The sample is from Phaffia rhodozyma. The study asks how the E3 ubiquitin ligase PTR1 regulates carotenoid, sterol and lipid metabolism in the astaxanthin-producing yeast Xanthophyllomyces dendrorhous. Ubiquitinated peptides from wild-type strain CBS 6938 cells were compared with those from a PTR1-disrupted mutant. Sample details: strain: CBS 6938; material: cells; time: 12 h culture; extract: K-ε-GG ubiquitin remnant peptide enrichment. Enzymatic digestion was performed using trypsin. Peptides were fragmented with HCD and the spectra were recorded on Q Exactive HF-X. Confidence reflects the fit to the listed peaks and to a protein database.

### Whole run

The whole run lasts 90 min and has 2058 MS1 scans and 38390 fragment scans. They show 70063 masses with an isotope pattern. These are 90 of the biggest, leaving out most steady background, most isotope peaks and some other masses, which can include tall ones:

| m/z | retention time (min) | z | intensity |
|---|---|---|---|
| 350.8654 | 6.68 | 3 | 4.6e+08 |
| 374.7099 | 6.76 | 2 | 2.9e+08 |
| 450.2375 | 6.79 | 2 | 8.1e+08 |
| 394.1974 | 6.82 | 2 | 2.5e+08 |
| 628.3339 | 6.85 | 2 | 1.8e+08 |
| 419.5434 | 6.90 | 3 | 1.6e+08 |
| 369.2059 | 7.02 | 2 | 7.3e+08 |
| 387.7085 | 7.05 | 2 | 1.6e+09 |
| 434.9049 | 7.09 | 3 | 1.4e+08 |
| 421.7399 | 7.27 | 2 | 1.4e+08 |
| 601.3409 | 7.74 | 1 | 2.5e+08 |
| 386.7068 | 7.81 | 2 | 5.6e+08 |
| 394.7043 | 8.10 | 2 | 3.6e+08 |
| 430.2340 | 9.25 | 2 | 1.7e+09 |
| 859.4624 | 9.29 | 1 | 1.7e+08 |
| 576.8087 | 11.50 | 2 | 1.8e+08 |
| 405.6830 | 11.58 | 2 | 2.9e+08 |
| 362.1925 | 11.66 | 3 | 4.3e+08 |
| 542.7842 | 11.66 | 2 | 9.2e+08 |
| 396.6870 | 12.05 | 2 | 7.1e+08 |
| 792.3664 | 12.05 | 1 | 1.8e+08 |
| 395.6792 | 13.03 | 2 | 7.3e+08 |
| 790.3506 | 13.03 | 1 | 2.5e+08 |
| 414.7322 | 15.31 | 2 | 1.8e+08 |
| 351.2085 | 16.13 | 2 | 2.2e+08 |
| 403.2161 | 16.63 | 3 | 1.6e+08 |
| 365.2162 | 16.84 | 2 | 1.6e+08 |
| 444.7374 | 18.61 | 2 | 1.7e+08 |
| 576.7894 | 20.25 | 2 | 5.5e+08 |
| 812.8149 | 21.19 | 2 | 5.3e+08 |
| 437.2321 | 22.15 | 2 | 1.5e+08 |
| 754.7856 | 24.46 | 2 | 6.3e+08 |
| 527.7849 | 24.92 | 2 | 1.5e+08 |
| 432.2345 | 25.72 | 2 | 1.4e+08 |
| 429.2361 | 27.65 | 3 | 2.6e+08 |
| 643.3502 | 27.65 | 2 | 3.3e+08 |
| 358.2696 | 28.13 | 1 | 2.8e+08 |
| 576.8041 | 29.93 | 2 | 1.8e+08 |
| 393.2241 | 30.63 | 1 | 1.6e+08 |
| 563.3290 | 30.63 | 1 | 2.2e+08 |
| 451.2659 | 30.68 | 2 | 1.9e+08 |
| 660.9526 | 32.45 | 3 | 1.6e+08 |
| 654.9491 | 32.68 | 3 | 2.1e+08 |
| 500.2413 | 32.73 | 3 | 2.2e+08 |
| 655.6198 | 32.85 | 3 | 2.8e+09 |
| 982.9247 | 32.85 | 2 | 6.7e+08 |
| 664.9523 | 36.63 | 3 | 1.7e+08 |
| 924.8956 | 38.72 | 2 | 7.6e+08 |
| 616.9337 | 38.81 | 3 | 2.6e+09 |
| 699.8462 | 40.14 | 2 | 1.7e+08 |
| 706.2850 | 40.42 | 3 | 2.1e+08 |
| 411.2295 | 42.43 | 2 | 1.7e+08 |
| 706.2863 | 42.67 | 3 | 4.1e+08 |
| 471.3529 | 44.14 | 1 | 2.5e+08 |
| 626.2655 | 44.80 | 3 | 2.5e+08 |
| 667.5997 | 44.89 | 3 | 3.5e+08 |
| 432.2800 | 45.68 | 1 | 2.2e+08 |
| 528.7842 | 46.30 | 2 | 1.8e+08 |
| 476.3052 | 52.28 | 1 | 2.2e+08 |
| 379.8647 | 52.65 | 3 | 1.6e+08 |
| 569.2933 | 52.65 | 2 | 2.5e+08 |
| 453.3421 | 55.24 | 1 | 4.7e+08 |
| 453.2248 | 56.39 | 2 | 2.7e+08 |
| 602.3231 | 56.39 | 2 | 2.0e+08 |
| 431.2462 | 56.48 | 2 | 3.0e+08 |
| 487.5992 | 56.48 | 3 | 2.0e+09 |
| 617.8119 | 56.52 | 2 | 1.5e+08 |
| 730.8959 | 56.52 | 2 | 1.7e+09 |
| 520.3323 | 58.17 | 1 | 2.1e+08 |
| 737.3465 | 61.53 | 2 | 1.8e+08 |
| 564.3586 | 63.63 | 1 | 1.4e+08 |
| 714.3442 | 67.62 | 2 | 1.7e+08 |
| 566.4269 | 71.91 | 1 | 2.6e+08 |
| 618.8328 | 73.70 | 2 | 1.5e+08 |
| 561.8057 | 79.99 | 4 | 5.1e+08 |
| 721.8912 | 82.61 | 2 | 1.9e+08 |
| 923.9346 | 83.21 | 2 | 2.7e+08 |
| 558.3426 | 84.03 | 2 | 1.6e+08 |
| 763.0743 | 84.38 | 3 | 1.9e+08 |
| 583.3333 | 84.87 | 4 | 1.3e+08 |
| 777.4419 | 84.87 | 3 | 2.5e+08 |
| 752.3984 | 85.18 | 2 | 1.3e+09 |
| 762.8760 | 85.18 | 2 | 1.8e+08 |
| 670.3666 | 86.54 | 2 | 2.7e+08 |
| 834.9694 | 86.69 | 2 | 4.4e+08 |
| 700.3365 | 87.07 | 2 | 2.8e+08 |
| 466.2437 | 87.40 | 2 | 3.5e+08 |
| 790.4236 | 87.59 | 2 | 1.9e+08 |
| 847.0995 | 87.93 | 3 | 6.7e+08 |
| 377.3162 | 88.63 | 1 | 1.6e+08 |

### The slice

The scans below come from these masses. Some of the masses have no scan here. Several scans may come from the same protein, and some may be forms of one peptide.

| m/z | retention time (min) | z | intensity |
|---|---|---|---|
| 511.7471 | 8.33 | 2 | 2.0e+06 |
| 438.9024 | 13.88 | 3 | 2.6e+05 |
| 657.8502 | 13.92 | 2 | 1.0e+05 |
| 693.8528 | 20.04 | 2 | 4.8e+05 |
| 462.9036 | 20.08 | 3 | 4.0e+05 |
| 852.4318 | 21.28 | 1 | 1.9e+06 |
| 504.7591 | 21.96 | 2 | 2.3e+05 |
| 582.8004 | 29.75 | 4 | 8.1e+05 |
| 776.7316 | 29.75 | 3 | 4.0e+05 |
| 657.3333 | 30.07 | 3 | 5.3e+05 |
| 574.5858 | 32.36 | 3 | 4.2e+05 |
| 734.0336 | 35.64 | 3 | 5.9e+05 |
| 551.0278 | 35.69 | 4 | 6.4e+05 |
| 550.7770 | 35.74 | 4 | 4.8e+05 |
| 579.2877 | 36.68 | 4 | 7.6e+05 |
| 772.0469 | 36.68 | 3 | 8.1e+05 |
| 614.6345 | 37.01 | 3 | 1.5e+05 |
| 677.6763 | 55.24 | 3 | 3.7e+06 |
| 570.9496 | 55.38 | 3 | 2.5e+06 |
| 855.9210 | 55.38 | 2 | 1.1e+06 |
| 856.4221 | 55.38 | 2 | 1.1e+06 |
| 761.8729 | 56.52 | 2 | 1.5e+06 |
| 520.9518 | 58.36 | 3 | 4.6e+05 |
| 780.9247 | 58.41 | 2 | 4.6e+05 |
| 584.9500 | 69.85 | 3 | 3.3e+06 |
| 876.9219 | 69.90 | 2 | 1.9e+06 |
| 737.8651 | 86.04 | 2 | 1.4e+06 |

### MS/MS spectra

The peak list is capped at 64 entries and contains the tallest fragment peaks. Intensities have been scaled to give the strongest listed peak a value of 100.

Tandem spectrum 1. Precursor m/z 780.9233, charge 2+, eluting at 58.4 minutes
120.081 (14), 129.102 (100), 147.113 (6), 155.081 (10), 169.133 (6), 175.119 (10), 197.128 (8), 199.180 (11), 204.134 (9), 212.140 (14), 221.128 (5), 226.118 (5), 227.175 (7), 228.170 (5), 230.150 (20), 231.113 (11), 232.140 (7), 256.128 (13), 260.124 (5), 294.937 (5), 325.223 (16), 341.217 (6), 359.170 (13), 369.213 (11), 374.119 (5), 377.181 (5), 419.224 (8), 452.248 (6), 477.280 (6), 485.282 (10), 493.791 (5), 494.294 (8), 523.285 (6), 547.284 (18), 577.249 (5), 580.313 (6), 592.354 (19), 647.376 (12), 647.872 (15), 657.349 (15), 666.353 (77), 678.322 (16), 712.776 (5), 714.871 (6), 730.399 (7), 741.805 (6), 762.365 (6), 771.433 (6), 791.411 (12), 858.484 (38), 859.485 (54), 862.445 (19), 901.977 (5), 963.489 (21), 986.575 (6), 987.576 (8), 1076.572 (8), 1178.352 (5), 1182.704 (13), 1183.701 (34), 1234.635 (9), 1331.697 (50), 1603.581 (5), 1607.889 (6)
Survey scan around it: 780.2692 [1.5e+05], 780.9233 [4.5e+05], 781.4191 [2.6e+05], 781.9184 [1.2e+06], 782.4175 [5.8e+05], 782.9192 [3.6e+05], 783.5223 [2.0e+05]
Proposed sequence: TKPGTLTALMGASGAGK (high)
Protein: Abc transporter (A0A0F7SPL0, Phaffia rhodozyma)
Ions assigned:
- 129.102: y1-H2O
- 147.113: y1
- 204.134: y2
- 212.140: b2-H2O
- 230.150: b2
- 256.128: int(PGT)
- 369.213: int(PGTL)
- 419.224: y5
- 547.284: y7
- 580.313: y13-H2O++
- 657.349: y15-H2O++
- 666.353: y15++
- 678.322: y8
- 730.399: y16++
- 791.411: y9
- 862.445: y10
- 963.489: y11
- 1076.572: y12
- 1234.635: y14
- 1331.697: y15

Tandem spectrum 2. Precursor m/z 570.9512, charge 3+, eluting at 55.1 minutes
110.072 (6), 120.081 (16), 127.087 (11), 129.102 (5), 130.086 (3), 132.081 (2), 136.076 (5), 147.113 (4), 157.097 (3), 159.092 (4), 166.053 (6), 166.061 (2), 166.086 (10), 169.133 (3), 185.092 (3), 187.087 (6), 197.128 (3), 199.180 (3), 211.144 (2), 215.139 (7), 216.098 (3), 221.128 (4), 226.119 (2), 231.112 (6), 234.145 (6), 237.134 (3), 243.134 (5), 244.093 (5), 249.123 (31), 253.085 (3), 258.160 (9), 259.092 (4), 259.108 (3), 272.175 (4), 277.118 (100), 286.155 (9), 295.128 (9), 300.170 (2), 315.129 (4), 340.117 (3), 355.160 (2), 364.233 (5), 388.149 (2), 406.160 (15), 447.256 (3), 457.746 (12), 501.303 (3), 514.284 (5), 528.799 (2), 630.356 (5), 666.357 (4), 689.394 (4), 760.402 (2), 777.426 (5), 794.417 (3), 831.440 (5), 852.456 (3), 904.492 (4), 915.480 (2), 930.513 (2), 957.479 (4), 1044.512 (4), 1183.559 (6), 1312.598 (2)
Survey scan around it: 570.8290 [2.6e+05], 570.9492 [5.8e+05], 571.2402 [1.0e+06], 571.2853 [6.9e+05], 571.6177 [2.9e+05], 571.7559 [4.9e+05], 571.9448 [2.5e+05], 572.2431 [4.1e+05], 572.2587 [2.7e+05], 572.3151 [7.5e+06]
Proposed sequence: VWLESDEYK[+114.0429]NVSK (fairly high)
Protein: Abc transporter (A0A0F7SPL0, Phaffia rhodozyma)
Ions assigned:
- 129.102: y1-H2O
- 130.086: y1-NH3
- 136.076: imm(Y)
- 147.113: y1
- 159.092: imm(W)
- 234.145: y2
- 258.160: a2
- 286.155: b2
- 447.256: y4
- 689.394: y5
- 852.456: y6
- 1183.559: y9
- 1312.598: y10

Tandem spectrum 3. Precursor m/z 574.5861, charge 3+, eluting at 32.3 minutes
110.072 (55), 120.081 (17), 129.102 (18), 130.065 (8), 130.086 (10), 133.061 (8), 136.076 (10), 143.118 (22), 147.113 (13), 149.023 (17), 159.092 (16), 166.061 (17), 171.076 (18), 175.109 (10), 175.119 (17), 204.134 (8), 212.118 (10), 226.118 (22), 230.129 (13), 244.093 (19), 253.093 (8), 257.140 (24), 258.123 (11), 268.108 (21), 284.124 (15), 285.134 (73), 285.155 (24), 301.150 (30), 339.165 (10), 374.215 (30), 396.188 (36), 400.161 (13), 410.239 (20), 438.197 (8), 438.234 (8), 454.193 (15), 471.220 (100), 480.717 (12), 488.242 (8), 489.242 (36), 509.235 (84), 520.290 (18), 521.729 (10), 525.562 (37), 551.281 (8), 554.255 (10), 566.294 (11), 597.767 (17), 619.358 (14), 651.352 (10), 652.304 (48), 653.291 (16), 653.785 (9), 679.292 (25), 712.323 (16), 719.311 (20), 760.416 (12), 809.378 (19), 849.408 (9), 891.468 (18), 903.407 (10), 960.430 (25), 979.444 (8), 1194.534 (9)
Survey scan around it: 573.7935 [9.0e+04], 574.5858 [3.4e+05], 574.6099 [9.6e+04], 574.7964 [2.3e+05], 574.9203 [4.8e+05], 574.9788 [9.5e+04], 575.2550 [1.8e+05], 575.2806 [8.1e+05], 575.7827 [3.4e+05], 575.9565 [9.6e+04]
Proposed sequence: FHDQSFGGGHYDAAGR (high)
Protein: Microtubule-binding protein involved in cell cycle control (A0A0F7SQP9, Phaffia rhodozyma)
Ions assigned:
- 110.072: imm(H)
- 120.081: imm(F)
- 136.076: imm(Y)
- 175.119: y1
- 257.140: a2
- 285.134: b2
- 374.215: y4
- 400.161: b3
- 480.717: y10++
- 489.242: y5
- 525.562: y15+++
- 554.255: y11++
- 597.767: y12++
- 652.304: y6
- 719.311: y14++
- 903.407: y9
- 960.430: y10
- 1194.534: y12

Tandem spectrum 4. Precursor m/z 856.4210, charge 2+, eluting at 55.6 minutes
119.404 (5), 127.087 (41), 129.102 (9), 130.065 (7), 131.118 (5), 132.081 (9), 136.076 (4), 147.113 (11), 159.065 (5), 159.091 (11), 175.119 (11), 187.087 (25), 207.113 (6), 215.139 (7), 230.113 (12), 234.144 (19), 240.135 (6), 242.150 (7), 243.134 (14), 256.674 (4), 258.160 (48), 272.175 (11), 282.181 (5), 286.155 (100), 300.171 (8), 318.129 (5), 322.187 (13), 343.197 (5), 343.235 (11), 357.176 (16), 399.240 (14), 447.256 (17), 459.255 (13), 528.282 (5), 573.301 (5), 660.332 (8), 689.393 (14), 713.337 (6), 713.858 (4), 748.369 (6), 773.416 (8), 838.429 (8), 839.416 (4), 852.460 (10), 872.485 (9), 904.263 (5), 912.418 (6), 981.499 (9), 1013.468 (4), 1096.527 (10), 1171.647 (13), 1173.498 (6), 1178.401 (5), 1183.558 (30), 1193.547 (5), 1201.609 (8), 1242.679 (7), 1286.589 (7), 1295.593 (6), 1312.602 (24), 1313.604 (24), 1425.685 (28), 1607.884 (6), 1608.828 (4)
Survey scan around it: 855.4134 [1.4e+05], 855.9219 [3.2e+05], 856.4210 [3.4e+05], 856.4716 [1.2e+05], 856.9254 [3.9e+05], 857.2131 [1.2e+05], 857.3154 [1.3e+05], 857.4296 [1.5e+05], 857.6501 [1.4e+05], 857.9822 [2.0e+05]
Proposed sequence: VWLESDEYK[+114.0429]NVSK as its M+1 isotope (high)
Protein: Abc transporter (A0A0F7SPL0, Phaffia rhodozyma)
Ions assigned:
- 129.102: y1-H2O
- 136.076: imm(Y)
- 147.113: y1
- 159.091: imm(W)
- 215.139: int(LE-CO)
- 234.144: y2
- 243.134: int(LE)
- 258.160: a2
- 272.175: int(WL-CO)
- 286.155: b2
- 300.171: int(WL)
- 399.240: b3
- 447.256: y4
- 528.282: b4
- 689.393: y5
- 852.460: y6
- 981.499: y7
- 1096.527: y8
- 1183.558: y9
- 1312.602: y10
- 1313.604: y10 isotope
- 1425.685: y11

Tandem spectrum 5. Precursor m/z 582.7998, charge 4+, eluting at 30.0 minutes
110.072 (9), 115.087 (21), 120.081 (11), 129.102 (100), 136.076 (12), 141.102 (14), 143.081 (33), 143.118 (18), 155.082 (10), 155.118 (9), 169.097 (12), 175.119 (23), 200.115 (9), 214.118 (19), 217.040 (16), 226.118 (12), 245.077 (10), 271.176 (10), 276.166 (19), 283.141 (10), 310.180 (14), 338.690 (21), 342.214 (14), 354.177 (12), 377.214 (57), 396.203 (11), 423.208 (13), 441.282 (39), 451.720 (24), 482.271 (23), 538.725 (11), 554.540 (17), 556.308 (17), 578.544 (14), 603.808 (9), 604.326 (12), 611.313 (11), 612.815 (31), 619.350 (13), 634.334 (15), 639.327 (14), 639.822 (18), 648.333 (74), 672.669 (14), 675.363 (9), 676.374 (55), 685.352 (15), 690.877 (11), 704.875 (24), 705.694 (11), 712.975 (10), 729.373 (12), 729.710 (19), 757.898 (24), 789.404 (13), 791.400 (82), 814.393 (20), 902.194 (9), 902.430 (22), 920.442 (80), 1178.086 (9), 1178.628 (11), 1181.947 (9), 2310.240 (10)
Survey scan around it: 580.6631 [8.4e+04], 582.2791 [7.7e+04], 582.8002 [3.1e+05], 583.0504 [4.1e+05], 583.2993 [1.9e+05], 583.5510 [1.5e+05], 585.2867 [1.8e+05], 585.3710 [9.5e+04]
Proposed sequence: KAAAVDEEKGPAGAIEDGK[+114.0429]TTR (high)
Protein: Abc transporter (A0A0F7SPL0, Phaffia rhodozyma)
Ions assigned:
- 115.087: int(AA-CO)
- 141.102: int(PA-CO)
- 143.081: int(AA)
- 155.082: int(GP)
- 169.097: int(PA)
- 175.119: y1
- 214.118: int(AAA)
- 226.118: int(GPA)
- 245.077: int(DE)
- 271.176: b3
- 276.166: y2
- 283.141: int(GPAG)
- 310.180: y4++
- 338.690: y5++
- 342.214: b4
- 377.214: y3
- 396.203: y6++
- 441.282: b5
- 451.720: y7-H2O++
- 556.308: b6
- 578.544: prec-NH3++++
- 603.808: b13-H2O++
- 612.815: b13++
- 619.350: y4
- 639.327: b14-H2O++
- 639.822: b14-NH3++
- 648.333: b14++
- 676.374: y5
- 685.352: b7
- 704.875: b15++
- 757.898: y14++
- 791.400: y6
- 814.393: b8
- 902.430: y7-H2O
- 920.442: y7

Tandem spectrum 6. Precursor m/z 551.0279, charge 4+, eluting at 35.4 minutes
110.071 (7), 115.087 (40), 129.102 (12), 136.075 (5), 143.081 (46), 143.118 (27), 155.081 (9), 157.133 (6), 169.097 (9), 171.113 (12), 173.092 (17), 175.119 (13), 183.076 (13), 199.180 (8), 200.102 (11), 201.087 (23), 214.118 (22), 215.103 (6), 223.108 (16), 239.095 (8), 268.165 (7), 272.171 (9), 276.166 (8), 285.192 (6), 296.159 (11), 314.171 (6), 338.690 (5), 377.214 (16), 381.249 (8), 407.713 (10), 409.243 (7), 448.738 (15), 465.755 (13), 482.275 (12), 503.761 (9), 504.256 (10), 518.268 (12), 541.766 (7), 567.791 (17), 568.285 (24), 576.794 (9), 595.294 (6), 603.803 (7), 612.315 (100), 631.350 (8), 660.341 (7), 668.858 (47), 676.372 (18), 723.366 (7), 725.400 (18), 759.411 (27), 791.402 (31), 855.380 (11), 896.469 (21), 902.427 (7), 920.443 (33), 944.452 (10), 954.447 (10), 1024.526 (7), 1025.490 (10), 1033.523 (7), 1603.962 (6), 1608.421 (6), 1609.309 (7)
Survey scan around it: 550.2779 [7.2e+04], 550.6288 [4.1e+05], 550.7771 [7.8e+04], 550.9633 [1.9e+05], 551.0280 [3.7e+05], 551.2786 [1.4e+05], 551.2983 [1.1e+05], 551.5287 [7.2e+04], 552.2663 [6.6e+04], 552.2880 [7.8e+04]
Proposed sequence: AAAVDEEKGPAGAIEDGK[+114.0429]TTR as its M+1 isotope (high)
Protein: Abc transporter (A0A0F7SPL0, Phaffia rhodozyma)
Ions assigned:
- 115.087: a2
- 143.081: b2
- 175.119: y1
- 200.102: int(AGA)
- 214.118: b3
- 276.166: y2
- 296.159: int(AIE-H2O)
- 314.171: int(AIE)
- 338.690: y5++
- 377.214: y3
- 676.372: y5
- 791.402: y6
- 902.427: y7-H2O
- 920.443: y7
- 944.452: y17++
- 954.447: b19-NH3++
- 1033.523: y8

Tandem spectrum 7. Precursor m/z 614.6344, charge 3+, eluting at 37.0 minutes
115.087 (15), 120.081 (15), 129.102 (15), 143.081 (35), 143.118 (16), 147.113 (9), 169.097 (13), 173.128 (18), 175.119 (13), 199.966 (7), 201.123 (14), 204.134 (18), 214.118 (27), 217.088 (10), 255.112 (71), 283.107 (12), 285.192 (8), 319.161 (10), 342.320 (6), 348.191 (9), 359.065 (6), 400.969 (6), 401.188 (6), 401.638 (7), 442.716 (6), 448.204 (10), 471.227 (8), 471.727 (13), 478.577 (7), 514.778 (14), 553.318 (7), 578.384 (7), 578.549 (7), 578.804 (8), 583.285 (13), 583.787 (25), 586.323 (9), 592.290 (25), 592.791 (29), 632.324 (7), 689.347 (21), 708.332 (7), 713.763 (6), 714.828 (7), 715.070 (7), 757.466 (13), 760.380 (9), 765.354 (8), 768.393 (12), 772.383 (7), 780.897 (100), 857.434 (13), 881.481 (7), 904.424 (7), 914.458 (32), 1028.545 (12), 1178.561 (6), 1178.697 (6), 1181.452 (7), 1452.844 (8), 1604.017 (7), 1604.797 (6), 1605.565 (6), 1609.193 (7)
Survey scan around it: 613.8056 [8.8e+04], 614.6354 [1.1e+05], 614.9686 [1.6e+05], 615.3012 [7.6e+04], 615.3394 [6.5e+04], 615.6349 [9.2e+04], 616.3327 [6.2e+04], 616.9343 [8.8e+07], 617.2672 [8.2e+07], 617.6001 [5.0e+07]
Proposed sequence: AAAVDEEK[+114.0429]GPAGAIEDGK (high)
Protein: Abc transporter (A0A0F7SPL0, Phaffia rhodozyma)
Ions assigned:
- 115.087: a2
- 129.102: y1-H2O
- 143.081: b2
- 147.113: y1
- 204.134: y2
- 214.118: b3
- 319.161: y3
- 448.204: y4
- 578.804: y11++
- 632.324: y6
- 689.347: y7
- 760.380: y8
- 765.354: y14++
- 857.434: y9
- 914.458: y10

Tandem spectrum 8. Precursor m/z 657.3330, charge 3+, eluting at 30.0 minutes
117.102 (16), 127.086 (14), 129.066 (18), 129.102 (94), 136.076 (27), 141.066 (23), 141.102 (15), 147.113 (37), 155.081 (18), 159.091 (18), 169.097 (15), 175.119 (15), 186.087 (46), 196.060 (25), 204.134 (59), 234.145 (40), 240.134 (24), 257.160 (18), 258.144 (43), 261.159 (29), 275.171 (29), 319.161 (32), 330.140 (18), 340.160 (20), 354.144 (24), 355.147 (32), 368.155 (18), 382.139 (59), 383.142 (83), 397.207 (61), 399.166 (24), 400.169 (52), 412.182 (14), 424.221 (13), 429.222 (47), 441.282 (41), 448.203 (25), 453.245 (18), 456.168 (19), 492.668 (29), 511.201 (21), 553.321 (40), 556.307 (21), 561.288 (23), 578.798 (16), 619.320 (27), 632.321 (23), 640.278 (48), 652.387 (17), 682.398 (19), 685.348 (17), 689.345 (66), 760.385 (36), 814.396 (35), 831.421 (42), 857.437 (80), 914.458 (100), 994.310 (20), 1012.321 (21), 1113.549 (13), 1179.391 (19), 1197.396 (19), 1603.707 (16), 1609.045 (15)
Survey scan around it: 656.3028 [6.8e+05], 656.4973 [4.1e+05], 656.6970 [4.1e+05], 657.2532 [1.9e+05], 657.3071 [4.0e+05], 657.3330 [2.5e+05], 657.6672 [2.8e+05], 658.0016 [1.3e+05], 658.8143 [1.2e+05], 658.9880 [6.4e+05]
Compared with scan 7, this peptide measures about 128.10 Da heavier. Recurring here: scan 7's y3, y4, y6, y7, y8, y9, y10 and y11++.
Proposed sequence: KAAAVDEEK[+114.0429]GPAGAIEDGK (high)
Protein: Abc transporter (A0A0F7SPL0, Phaffia rhodozyma)
Ions assigned:
- 127.086: b3-H2O++
- 129.102: y1-H2O
- 147.113: y1
- 204.134: y2
- 319.161: y3
- 429.222: y9++
- 441.282: b5
- 448.203: y4
- 556.307: b6
- 561.288: y5
- 578.798: y11++
- 632.321: y6
- 685.348: b7
- 689.345: y7
- 760.385: y8
- 814.396: b8
- 857.437: y9
- 914.458: y10
- 1113.549: b10

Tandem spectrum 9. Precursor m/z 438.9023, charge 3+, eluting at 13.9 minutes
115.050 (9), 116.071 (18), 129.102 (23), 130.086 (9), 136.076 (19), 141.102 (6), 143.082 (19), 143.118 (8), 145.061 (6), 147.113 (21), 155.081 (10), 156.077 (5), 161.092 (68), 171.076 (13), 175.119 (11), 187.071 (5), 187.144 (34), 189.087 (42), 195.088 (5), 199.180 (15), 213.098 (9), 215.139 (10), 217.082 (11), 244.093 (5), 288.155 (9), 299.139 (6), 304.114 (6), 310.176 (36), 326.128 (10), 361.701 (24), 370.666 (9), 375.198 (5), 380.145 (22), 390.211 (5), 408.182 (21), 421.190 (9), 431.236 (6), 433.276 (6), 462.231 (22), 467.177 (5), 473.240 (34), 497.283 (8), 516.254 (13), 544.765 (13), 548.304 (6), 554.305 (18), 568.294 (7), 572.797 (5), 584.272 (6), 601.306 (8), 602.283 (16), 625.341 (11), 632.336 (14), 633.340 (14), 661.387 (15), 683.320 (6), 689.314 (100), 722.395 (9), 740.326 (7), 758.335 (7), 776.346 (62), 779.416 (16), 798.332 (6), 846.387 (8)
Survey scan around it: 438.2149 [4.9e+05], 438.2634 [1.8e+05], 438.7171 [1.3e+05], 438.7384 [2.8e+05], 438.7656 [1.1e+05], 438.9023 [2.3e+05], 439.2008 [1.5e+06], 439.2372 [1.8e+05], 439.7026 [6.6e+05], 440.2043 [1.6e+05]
Proposed sequence: LLK[+114.0429]YDHQQR (fairly high)
Protein: Casein kinase II subunit alpha (A0A0F7SWJ4, Phaffia rhodozyma)
Ions assigned:
- 136.076: imm(Y)
- 175.119: y1
- 199.180: a2
- 431.236: y3
- 544.765: y7++
- 568.294: y4
- 601.306: y8++
- 683.320: y5
- 846.387: y6
Looks chimeric with: GGEGLSAER/2 at m/z 438.21, with b2 115.050, b3 244.093, y3 375.198, y4 462.231, y6 632.336

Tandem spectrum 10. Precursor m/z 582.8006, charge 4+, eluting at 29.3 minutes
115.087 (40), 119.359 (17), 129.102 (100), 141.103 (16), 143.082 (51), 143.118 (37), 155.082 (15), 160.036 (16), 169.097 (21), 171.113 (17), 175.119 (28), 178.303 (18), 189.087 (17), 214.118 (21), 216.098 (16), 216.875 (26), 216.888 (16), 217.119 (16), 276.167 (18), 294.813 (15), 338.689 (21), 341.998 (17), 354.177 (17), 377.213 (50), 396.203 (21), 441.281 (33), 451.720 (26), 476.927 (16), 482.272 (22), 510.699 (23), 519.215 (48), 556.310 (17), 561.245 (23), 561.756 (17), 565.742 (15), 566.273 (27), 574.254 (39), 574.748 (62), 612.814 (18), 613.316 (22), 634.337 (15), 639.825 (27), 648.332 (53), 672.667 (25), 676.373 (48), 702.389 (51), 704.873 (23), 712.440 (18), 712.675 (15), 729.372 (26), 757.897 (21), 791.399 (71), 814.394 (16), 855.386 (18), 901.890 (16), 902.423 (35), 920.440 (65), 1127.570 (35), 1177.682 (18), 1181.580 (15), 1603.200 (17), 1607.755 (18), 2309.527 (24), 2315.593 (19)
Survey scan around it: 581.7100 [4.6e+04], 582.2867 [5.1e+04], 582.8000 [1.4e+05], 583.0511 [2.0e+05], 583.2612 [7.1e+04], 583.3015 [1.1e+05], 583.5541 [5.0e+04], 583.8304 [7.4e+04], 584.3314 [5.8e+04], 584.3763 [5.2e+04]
The same precursor as scan 5. The peaks in common include scan 5's y2, y3, y5, y5++, y6, y6++, y7 and y14++.
Proposed sequence: KAAAVDEEKGPAGAIEDGK[+114.0429]TTR (high)
Protein: Abc transporter (A0A0F7SPL0, Phaffia rhodozyma)
Ions assigned:
- 175.119: y1
- 214.118: int(AAA)
- 276.167: y2
- 338.689: y5++
- 377.213: y3
- 396.203: y6++
- 441.281: b5
- 451.720: y7-H2O++
- 556.310: b6
- 612.814: b13++
- 613.316: b13++ isotope
- 639.825: b14-NH3++
- 648.332: b14++
- 676.373: y5
- 704.873: b15++
- 757.897: y14++
- 791.399: y6
- 814.394: b8
- 902.423: y7-H2O
- 920.440: y7

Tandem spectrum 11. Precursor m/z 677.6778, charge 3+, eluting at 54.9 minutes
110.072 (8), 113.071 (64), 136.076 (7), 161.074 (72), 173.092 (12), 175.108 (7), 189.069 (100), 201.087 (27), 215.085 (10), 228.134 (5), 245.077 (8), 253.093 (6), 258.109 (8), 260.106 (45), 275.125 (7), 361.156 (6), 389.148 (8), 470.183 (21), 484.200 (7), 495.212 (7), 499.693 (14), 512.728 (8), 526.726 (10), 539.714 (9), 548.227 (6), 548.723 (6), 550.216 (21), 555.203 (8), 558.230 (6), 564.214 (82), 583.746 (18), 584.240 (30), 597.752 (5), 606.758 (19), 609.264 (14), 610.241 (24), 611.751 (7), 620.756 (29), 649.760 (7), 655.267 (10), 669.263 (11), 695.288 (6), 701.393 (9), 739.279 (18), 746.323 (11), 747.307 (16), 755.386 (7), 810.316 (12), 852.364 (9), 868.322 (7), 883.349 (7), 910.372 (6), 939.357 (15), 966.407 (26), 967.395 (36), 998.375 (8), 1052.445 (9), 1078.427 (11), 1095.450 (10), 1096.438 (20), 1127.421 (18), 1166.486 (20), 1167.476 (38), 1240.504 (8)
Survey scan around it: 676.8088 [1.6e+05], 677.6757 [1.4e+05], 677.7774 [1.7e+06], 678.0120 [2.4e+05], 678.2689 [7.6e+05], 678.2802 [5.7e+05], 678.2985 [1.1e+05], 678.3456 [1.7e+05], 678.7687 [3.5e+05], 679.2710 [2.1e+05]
Proposed sequence: TTGYVSQVDIHEPTQTVR (low)
Protein: Abc transporter (A0A0F7SPL0, Phaffia rhodozyma), if the peptide is right
Ions assigned:
- 110.072: imm(H)
- 136.076: imm(Y)
- 175.108: a2
- 701.393: y6
- 755.386: y13++

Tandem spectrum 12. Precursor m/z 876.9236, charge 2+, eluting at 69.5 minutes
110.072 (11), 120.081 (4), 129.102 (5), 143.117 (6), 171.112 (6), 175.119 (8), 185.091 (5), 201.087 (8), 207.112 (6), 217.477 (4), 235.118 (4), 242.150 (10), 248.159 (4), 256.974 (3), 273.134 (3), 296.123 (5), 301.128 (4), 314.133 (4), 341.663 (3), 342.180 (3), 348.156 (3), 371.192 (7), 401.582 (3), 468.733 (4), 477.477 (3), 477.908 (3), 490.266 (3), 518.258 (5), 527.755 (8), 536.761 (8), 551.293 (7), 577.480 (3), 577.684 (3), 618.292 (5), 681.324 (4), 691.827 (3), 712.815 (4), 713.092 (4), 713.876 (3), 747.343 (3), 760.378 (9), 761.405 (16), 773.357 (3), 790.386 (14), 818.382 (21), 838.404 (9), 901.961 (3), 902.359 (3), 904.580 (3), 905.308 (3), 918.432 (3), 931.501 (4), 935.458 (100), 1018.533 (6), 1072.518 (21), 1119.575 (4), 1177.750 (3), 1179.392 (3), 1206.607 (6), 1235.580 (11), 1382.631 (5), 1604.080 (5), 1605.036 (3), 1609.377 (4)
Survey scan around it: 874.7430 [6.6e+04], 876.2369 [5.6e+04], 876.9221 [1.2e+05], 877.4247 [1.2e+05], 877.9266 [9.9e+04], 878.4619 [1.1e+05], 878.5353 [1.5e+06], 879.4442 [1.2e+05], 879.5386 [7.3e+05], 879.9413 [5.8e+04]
Proposed sequence: GLAEFYHPGTEYNVR (high)
Protein: Casein kinase II subunit alpha (A0A0F7SWJ4, Phaffia rhodozyma)
Ions assigned:
- 110.072: imm(H)
- 120.081: imm(F)
- 143.117: a2
- 171.112: b2
- 175.119: y1
- 201.087: int(AE)
- 235.118: int(HP)
- 242.150: b3
- 273.134: int(YH-CO)
- 301.128: int(YH)
- 348.156: int(AEF)
- 371.192: b4
- 490.266: a5
- 518.258: b5
- 527.755: y9-H2O++
- 536.761: y9++
- 551.293: y4
- 618.292: y10++
- 681.324: b6
- 691.827: y11++
- 747.343: y12-H2O++
- 790.386: a7
- 818.382: b7
- 838.404: y7
- 918.432: y8-NH3
- 935.458: y8
- 1072.518: y9
- 1235.580: y10

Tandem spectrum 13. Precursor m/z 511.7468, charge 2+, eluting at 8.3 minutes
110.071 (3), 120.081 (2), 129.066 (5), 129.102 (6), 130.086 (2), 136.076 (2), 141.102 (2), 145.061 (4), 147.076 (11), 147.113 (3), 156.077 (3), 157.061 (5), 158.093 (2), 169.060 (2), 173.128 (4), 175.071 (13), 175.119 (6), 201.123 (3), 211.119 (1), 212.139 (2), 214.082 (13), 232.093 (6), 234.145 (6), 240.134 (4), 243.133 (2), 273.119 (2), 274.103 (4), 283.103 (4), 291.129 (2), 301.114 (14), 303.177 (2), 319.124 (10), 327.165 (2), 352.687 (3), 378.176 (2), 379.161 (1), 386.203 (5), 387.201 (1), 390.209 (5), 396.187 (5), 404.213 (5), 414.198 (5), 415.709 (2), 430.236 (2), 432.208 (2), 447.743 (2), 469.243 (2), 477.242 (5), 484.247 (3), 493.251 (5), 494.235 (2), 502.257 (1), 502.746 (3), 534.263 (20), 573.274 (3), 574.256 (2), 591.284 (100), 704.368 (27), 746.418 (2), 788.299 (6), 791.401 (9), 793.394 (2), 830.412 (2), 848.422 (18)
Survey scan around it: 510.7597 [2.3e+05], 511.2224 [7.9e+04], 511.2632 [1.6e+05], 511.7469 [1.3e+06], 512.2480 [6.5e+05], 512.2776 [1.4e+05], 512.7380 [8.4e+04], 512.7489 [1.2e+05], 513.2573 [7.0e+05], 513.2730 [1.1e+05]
Proposed sequence: SSGSLGGSSGAR (high)
Protein: Microtubule-binding protein involved in cell cycle control (A0A0F7SQP9, Phaffia rhodozyma)
Ions assigned:
- 129.066: int(GA)
- 145.061: int(SG)
- 147.076: a2
- 157.061: b2-H2O
- 158.093: y1-NH3
- 173.128: int(SL-CO)
- 175.071: b2
- 175.119: y1
- 201.123: int(SL)
- 214.082: b3-H2O
- 232.093: b3
- 291.129: a4
- 301.114: b4-H2O
- 303.177: y3
- 319.124: b4
- 352.687: y8++
- 387.201: y9-H2O++
- 390.209: y4
- 404.213: a5
- 414.198: b5-H2O
- 415.709: y10-H2O++
- 432.208: b5
- 477.242: y5
- 502.746: prec-H2O++
- 534.263: y6
- 573.274: y7-H2O
- 574.256: y7-NH3
- 591.284: y7
- 704.368: y8
- 791.401: y9
- 830.412: y10-H2O
- 848.422: y10

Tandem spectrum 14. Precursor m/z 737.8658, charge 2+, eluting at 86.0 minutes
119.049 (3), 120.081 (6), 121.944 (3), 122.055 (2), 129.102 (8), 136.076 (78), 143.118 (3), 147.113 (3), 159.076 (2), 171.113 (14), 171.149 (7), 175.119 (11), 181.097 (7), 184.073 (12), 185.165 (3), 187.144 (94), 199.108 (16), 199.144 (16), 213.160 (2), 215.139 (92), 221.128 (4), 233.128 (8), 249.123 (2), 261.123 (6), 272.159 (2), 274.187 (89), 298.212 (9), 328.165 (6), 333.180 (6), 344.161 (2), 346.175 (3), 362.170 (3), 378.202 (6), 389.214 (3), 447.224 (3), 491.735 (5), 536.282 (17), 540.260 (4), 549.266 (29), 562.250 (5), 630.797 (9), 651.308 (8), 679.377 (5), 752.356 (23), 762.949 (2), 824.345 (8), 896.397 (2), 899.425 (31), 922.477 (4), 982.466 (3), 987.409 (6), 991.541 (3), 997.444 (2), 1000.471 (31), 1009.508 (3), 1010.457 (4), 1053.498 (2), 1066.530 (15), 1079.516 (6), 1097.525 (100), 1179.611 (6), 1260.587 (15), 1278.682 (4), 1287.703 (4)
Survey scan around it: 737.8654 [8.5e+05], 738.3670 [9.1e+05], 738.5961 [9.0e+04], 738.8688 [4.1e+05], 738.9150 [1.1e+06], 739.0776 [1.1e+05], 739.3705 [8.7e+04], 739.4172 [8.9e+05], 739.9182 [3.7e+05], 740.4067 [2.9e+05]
Proposed sequence: TLYPTFTDFDVR (high)
Protein: a variant or close relative of Casein kinase II subunit alpha (A0A0F7SWJ4, Phaffia rhodozyma)
Ions assigned:
- 120.081: imm(F)
- 136.076: imm(Y)
- 171.113: int(PT-CO)
- 175.119: y1
- 181.097: int(PT-H2O)
- 187.144: a2
- 199.108: int(PT)
- 215.139: b2
- 221.128: int(TF-CO)
- 233.128: int(YP-CO)
- 249.123: int(TF)
- 261.123: int(YP)
- 274.187: y2
- 328.165: int(PTF-H2O)
- 344.161: int(YPT-H2O)
- 346.175: int(PTF)
- 362.170: int(YPT)
- 378.202: b3
- 389.214: y3
- 447.224: int(PTFT)
- 491.735: y8-H2O++
- 536.282: y4
- 540.260: y9-H2O++
- 549.266: y9++
- 562.250: int(PTFTD)
- 630.797: y10++
- 651.308: y5
- 752.356: y6
- 899.425: y7
- 982.466: y8-H2O
- 1000.471: y8
- 1079.516: y9-H2O
- 1097.525: y9
- 1260.587: y10

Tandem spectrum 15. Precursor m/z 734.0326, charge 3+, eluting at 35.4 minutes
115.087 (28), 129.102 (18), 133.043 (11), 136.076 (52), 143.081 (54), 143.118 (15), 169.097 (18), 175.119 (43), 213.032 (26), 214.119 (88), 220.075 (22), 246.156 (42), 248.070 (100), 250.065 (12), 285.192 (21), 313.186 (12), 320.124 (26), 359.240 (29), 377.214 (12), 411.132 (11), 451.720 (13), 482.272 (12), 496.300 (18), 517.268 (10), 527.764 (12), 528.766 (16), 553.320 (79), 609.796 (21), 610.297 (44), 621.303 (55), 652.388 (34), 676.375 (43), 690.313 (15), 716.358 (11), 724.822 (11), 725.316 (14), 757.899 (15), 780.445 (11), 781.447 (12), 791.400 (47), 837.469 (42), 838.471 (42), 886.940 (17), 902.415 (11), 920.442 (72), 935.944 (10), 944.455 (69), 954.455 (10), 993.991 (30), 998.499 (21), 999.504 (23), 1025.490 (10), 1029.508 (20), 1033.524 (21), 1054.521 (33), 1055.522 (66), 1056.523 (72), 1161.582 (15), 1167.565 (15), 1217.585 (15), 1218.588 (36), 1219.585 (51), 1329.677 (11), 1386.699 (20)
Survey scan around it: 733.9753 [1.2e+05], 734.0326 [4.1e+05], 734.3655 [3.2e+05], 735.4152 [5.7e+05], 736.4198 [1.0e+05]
Against scan 5, the neutral mass is about 128.09 Da lighter. Shared peaks include scan 5's y1, y3, y5, y6, y7 and y14++. Shifted by that mass: scan 5's b3 to 143.081 (b2 here), b4 to 214.119 (b3 here), b5 to 313.186 (b4 here).
Proposed sequence: AAAVDEEKGPAGAIEDGK[+114.0429]TTR (high)
Protein: Abc transporter (A0A0F7SPL0, Phaffia rhodozyma)
Ions assigned:
- 115.087: a2
- 143.081: b2
- 169.097: int(PA)
- 175.119: y1
- 214.119: b3
- 285.192: a4
- 313.186: b4
- 377.214: y3
- 451.720: y7-H2O++
- 517.268: y8++
- 676.375: y5
- 757.899: y14++
- 791.400: y6
- 886.940: y16++
- 920.442: y7
- 935.944: y17-NH3++
- 944.455: y17++
- 954.455: b19-NH3++
- 993.991: y18++
- 1029.508: y19++
- 1033.524: y8
- 1056.523: y20-NH3++
- 1161.582: y10
- 1167.565: b13
- 1329.677: y12
- 1386.699: y13

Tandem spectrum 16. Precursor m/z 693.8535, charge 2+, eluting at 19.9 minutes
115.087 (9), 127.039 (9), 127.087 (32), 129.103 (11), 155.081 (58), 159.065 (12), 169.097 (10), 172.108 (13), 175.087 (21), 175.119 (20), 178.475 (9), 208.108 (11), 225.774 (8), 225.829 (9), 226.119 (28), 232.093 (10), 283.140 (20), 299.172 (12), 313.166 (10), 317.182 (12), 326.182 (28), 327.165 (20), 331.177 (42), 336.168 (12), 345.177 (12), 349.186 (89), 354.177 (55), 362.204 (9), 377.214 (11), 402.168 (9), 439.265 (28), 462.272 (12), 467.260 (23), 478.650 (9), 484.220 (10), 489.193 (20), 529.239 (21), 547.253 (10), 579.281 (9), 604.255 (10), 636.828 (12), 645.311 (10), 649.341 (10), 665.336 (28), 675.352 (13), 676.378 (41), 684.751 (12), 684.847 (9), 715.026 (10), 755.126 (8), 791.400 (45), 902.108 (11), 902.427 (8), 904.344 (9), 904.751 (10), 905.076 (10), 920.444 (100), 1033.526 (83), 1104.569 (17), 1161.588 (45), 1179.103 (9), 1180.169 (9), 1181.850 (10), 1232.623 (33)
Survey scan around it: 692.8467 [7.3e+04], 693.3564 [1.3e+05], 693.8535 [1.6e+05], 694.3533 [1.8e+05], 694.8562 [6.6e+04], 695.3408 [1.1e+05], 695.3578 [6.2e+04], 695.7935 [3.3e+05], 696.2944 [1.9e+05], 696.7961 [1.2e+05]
Relative to scan 15, this peptide measures about 813.38 Da lighter. The peaks in common include that scan's y1, y3, y5, y6, y7, y8 and y10. Shifted by that mass: scan 15's b13 to 354.177 (b5 here).
Proposed sequence: GPAGAIEDGK[+114.0429]TTR (high)
Protein: Abc transporter (A0A0F7SPL0, Phaffia rhodozyma)
Ions assigned:
- 127.087: a2
- 155.081: b2
- 169.097: int(PA)
- 175.119: y1
- 208.108: b3-H2O
- 226.119: b3
- 283.140: b4
- 326.182: a5
- 336.168: b5-H2O
- 354.177: b5
- 377.214: y3
- 439.265: a6
- 467.260: b6
- 665.336: y12++
- 676.378: y5
- 684.847: prec-H2O++
- 791.400: y6
- 902.427: y7-H2O
- 920.444: y7
- 1033.526: y8
- 1104.569: y9
- 1161.588: y10
- 1232.623: y11

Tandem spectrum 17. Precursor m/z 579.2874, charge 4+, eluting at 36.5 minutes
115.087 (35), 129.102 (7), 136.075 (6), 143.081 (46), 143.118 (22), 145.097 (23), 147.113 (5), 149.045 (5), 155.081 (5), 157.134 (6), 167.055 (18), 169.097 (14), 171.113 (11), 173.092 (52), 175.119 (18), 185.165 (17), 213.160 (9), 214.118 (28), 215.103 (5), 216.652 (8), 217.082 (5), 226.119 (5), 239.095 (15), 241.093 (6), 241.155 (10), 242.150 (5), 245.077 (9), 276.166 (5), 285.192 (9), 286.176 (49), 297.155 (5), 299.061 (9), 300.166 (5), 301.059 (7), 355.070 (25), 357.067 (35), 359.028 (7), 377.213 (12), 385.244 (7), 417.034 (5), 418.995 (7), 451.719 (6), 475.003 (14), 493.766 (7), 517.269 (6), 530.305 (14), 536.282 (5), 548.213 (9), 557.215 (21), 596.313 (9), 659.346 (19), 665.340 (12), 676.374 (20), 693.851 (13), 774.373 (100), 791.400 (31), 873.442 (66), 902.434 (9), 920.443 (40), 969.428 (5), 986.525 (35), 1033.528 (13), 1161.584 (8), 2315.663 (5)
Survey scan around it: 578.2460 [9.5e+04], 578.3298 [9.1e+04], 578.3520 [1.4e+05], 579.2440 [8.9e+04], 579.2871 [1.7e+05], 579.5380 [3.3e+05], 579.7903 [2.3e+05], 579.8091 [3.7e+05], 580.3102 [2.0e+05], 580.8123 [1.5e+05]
Against scan 15, this peptide measures about 114.04 Da heavier. Recurring here: scan 15's y1, y3, y5, y6, y7, y8, y8++ and y10.
Proposed sequence: AAAVDEEK[+114.0429]GPAGAIEDGK[+114.0429]TTR (fairly high)
Protein: Abc transporter (A0A0F7SPL0, Phaffia rhodozyma)
Ions assigned:
- 115.087: a2
- 143.081: b2
- 143.118: int(AV-CO)
- 155.081: int(GP)
- 169.097: int(PA)
- 171.113: int(AV)
- 175.119: y1
- 214.118: b3
- 215.103: int(VD)
- 217.082: int(DE-CO)
- 226.119: int(GPA)
- 242.150: int(AAV)
- 245.077: int(DE)
- 276.166: y2
- 297.155: int(PAGA)
- 300.166: int(K[+114.0429]G)
- 377.213: y3
- 451.719: y7-H2O++
- 517.269: y8++
- 659.346: y5-NH3
- 665.340: y12++
- 676.374: y5
- 693.851: y13++
- 774.373: y6-NH3
- 791.400: y6
- 902.434: y7-H2O
- 920.443: y7
- 1033.528: y8
- 1161.584: y10

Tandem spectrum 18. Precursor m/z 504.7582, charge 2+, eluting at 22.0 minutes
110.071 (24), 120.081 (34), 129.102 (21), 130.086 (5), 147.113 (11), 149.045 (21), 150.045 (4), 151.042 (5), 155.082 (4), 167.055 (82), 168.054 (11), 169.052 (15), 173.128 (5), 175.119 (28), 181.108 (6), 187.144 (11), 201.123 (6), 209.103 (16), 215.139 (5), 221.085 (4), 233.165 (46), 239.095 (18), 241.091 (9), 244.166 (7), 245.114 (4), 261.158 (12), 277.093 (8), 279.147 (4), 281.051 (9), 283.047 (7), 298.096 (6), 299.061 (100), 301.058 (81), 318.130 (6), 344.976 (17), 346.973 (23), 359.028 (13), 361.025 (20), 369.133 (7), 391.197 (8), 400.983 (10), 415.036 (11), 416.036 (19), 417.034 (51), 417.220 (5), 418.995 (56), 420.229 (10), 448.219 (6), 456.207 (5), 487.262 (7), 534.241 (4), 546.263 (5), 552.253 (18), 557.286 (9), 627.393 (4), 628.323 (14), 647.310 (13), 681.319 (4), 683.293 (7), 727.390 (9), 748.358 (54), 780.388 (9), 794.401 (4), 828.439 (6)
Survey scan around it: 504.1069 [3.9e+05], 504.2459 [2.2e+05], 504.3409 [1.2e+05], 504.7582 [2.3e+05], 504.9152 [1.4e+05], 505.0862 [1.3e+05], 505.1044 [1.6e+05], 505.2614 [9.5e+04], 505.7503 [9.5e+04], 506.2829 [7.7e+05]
Proposed sequence: FITTENQR (high)
Protein: Casein kinase II subunit alpha (A0A0F7SWJ4, Phaffia rhodozyma)
Ions assigned:
- 120.081: imm(F)
- 175.119: y1
- 233.165: a2
- 261.158: b2
- 417.220: y3
- 546.263: y4
- 647.310: y5
- 748.358: y6
Looks chimeric with: HAQTNMTVAHC[+57.0215]LK/3 at m/z 504.25, with y1 147.113, b2 209.103, y3 420.229, b5 552.253, y4 557.286, y5 628.323, b6 683.293, y6 727.390, y7 828.439

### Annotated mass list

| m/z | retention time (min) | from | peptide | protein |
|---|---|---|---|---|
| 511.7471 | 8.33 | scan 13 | SSGSLGGSSGAR | Microtubule-binding protein involved in cell cycle control (A0A0F7SQP9) |
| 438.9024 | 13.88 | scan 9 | LLK[+114.0429]YDHQQR | Casein kinase II subunit alpha (A0A0F7SWJ4) |
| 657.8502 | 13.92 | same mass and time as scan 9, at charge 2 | LLK[+114.0429]YDHQQR | Casein kinase II subunit alpha (A0A0F7SWJ4) |
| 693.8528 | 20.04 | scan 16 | GPAGAIEDGK[+114.0429]TTR | Abc transporter (A0A0F7SPL0) |
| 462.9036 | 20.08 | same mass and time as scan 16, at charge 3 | GPAGAIEDGK[+114.0429]TTR | Abc transporter (A0A0F7SPL0) |
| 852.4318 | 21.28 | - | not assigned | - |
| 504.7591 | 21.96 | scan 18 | FITTENQR | Casein kinase II subunit alpha (A0A0F7SWJ4) |
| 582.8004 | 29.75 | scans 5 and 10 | KAAAVDEEKGPAGAIEDGK[+114.0429]TTR | Abc transporter (A0A0F7SPL0) |
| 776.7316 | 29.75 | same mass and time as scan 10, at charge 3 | KAAAVDEEKGPAGAIEDGK[+114.0429]TTR | Abc transporter (A0A0F7SPL0) |
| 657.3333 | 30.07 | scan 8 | KAAAVDEEK[+114.0429]GPAGAIEDGK | Abc transporter (A0A0F7SPL0) |
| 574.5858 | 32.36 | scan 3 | FHDQSFGGGHYDAAGR | Microtubule-binding protein involved in cell cycle control (A0A0F7SQP9) |
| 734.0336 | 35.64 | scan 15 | AAAVDEEKGPAGAIEDGK[+114.0429]TTR | Abc transporter (A0A0F7SPL0) |
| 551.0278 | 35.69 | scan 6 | AAAVDEEKGPAGAIEDGK[+114.0429]TTR as its M+1 isotope | Abc transporter (A0A0F7SPL0) |
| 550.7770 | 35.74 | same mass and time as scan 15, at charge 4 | AAAVDEEKGPAGAIEDGK[+114.0429]TTR | Abc transporter (A0A0F7SPL0) |
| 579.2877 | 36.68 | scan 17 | AAAVDEEK[+114.0429]GPAGAIEDGK[+114.0429]TTR | Abc transporter (A0A0F7SPL0) |
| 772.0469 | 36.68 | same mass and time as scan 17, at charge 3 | AAAVDEEK[+114.0429]GPAGAIEDGK[+114.0429]TTR | Abc transporter (A0A0F7SPL0) |
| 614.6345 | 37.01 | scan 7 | AAAVDEEK[+114.0429]GPAGAIEDGK | Abc transporter (A0A0F7SPL0) |
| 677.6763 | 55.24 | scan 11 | TTGYVSQVDIHEPTQTVR (uncertain) | Abc transporter (A0A0F7SPL0), if the peptide is right |
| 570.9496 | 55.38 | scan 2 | VWLESDEYK[+114.0429]NVSK | Abc transporter (A0A0F7SPL0) |
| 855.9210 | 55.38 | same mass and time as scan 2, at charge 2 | VWLESDEYK[+114.0429]NVSK | Abc transporter (A0A0F7SPL0) |
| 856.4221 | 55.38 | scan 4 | VWLESDEYK[+114.0429]NVSK as its M+1 isotope | Abc transporter (A0A0F7SPL0) |
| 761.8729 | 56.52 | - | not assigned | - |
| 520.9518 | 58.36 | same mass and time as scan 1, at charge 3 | TKPGTLTALMGASGAGK | Abc transporter (A0A0F7SPL0) |
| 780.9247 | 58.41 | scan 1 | TKPGTLTALMGASGAGK | Abc transporter (A0A0F7SPL0) |
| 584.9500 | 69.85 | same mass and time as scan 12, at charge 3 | GLAEFYHPGTEYNVR | Casein kinase II subunit alpha (A0A0F7SWJ4) |
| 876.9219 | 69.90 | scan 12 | GLAEFYHPGTEYNVR | Casein kinase II subunit alpha (A0A0F7SWJ4) |
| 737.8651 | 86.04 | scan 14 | TLYPTFTDFDVR | a variant or close relative of Casein kinase II subunit alpha (A0A0F7SWJ4) |

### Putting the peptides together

- Scans 1, 2, 4, 5, 6, 7, 8, 10, 15, 16 and 17: 7 peptides of Abc transporter (A0A0F7SPL0, Phaffia rhodozyma). These scans cover residues 845-866, 908-924 and 1153-1165 of its 1514 residues. Scan 11 may belong here too.
- Scans 3 and 13: 2 peptides of Microtubule-binding protein involved in cell cycle control (A0A0F7SQP9, Phaffia rhodozyma). These scans cover residues 102-117 and 136-147 of its 258 residues.
- Scans 9, 12, 14 and 18: 4 peptides of Casein kinase II subunit alpha (A0A0F7SWJ4, Phaffia rhodozyma) or of its close relatives.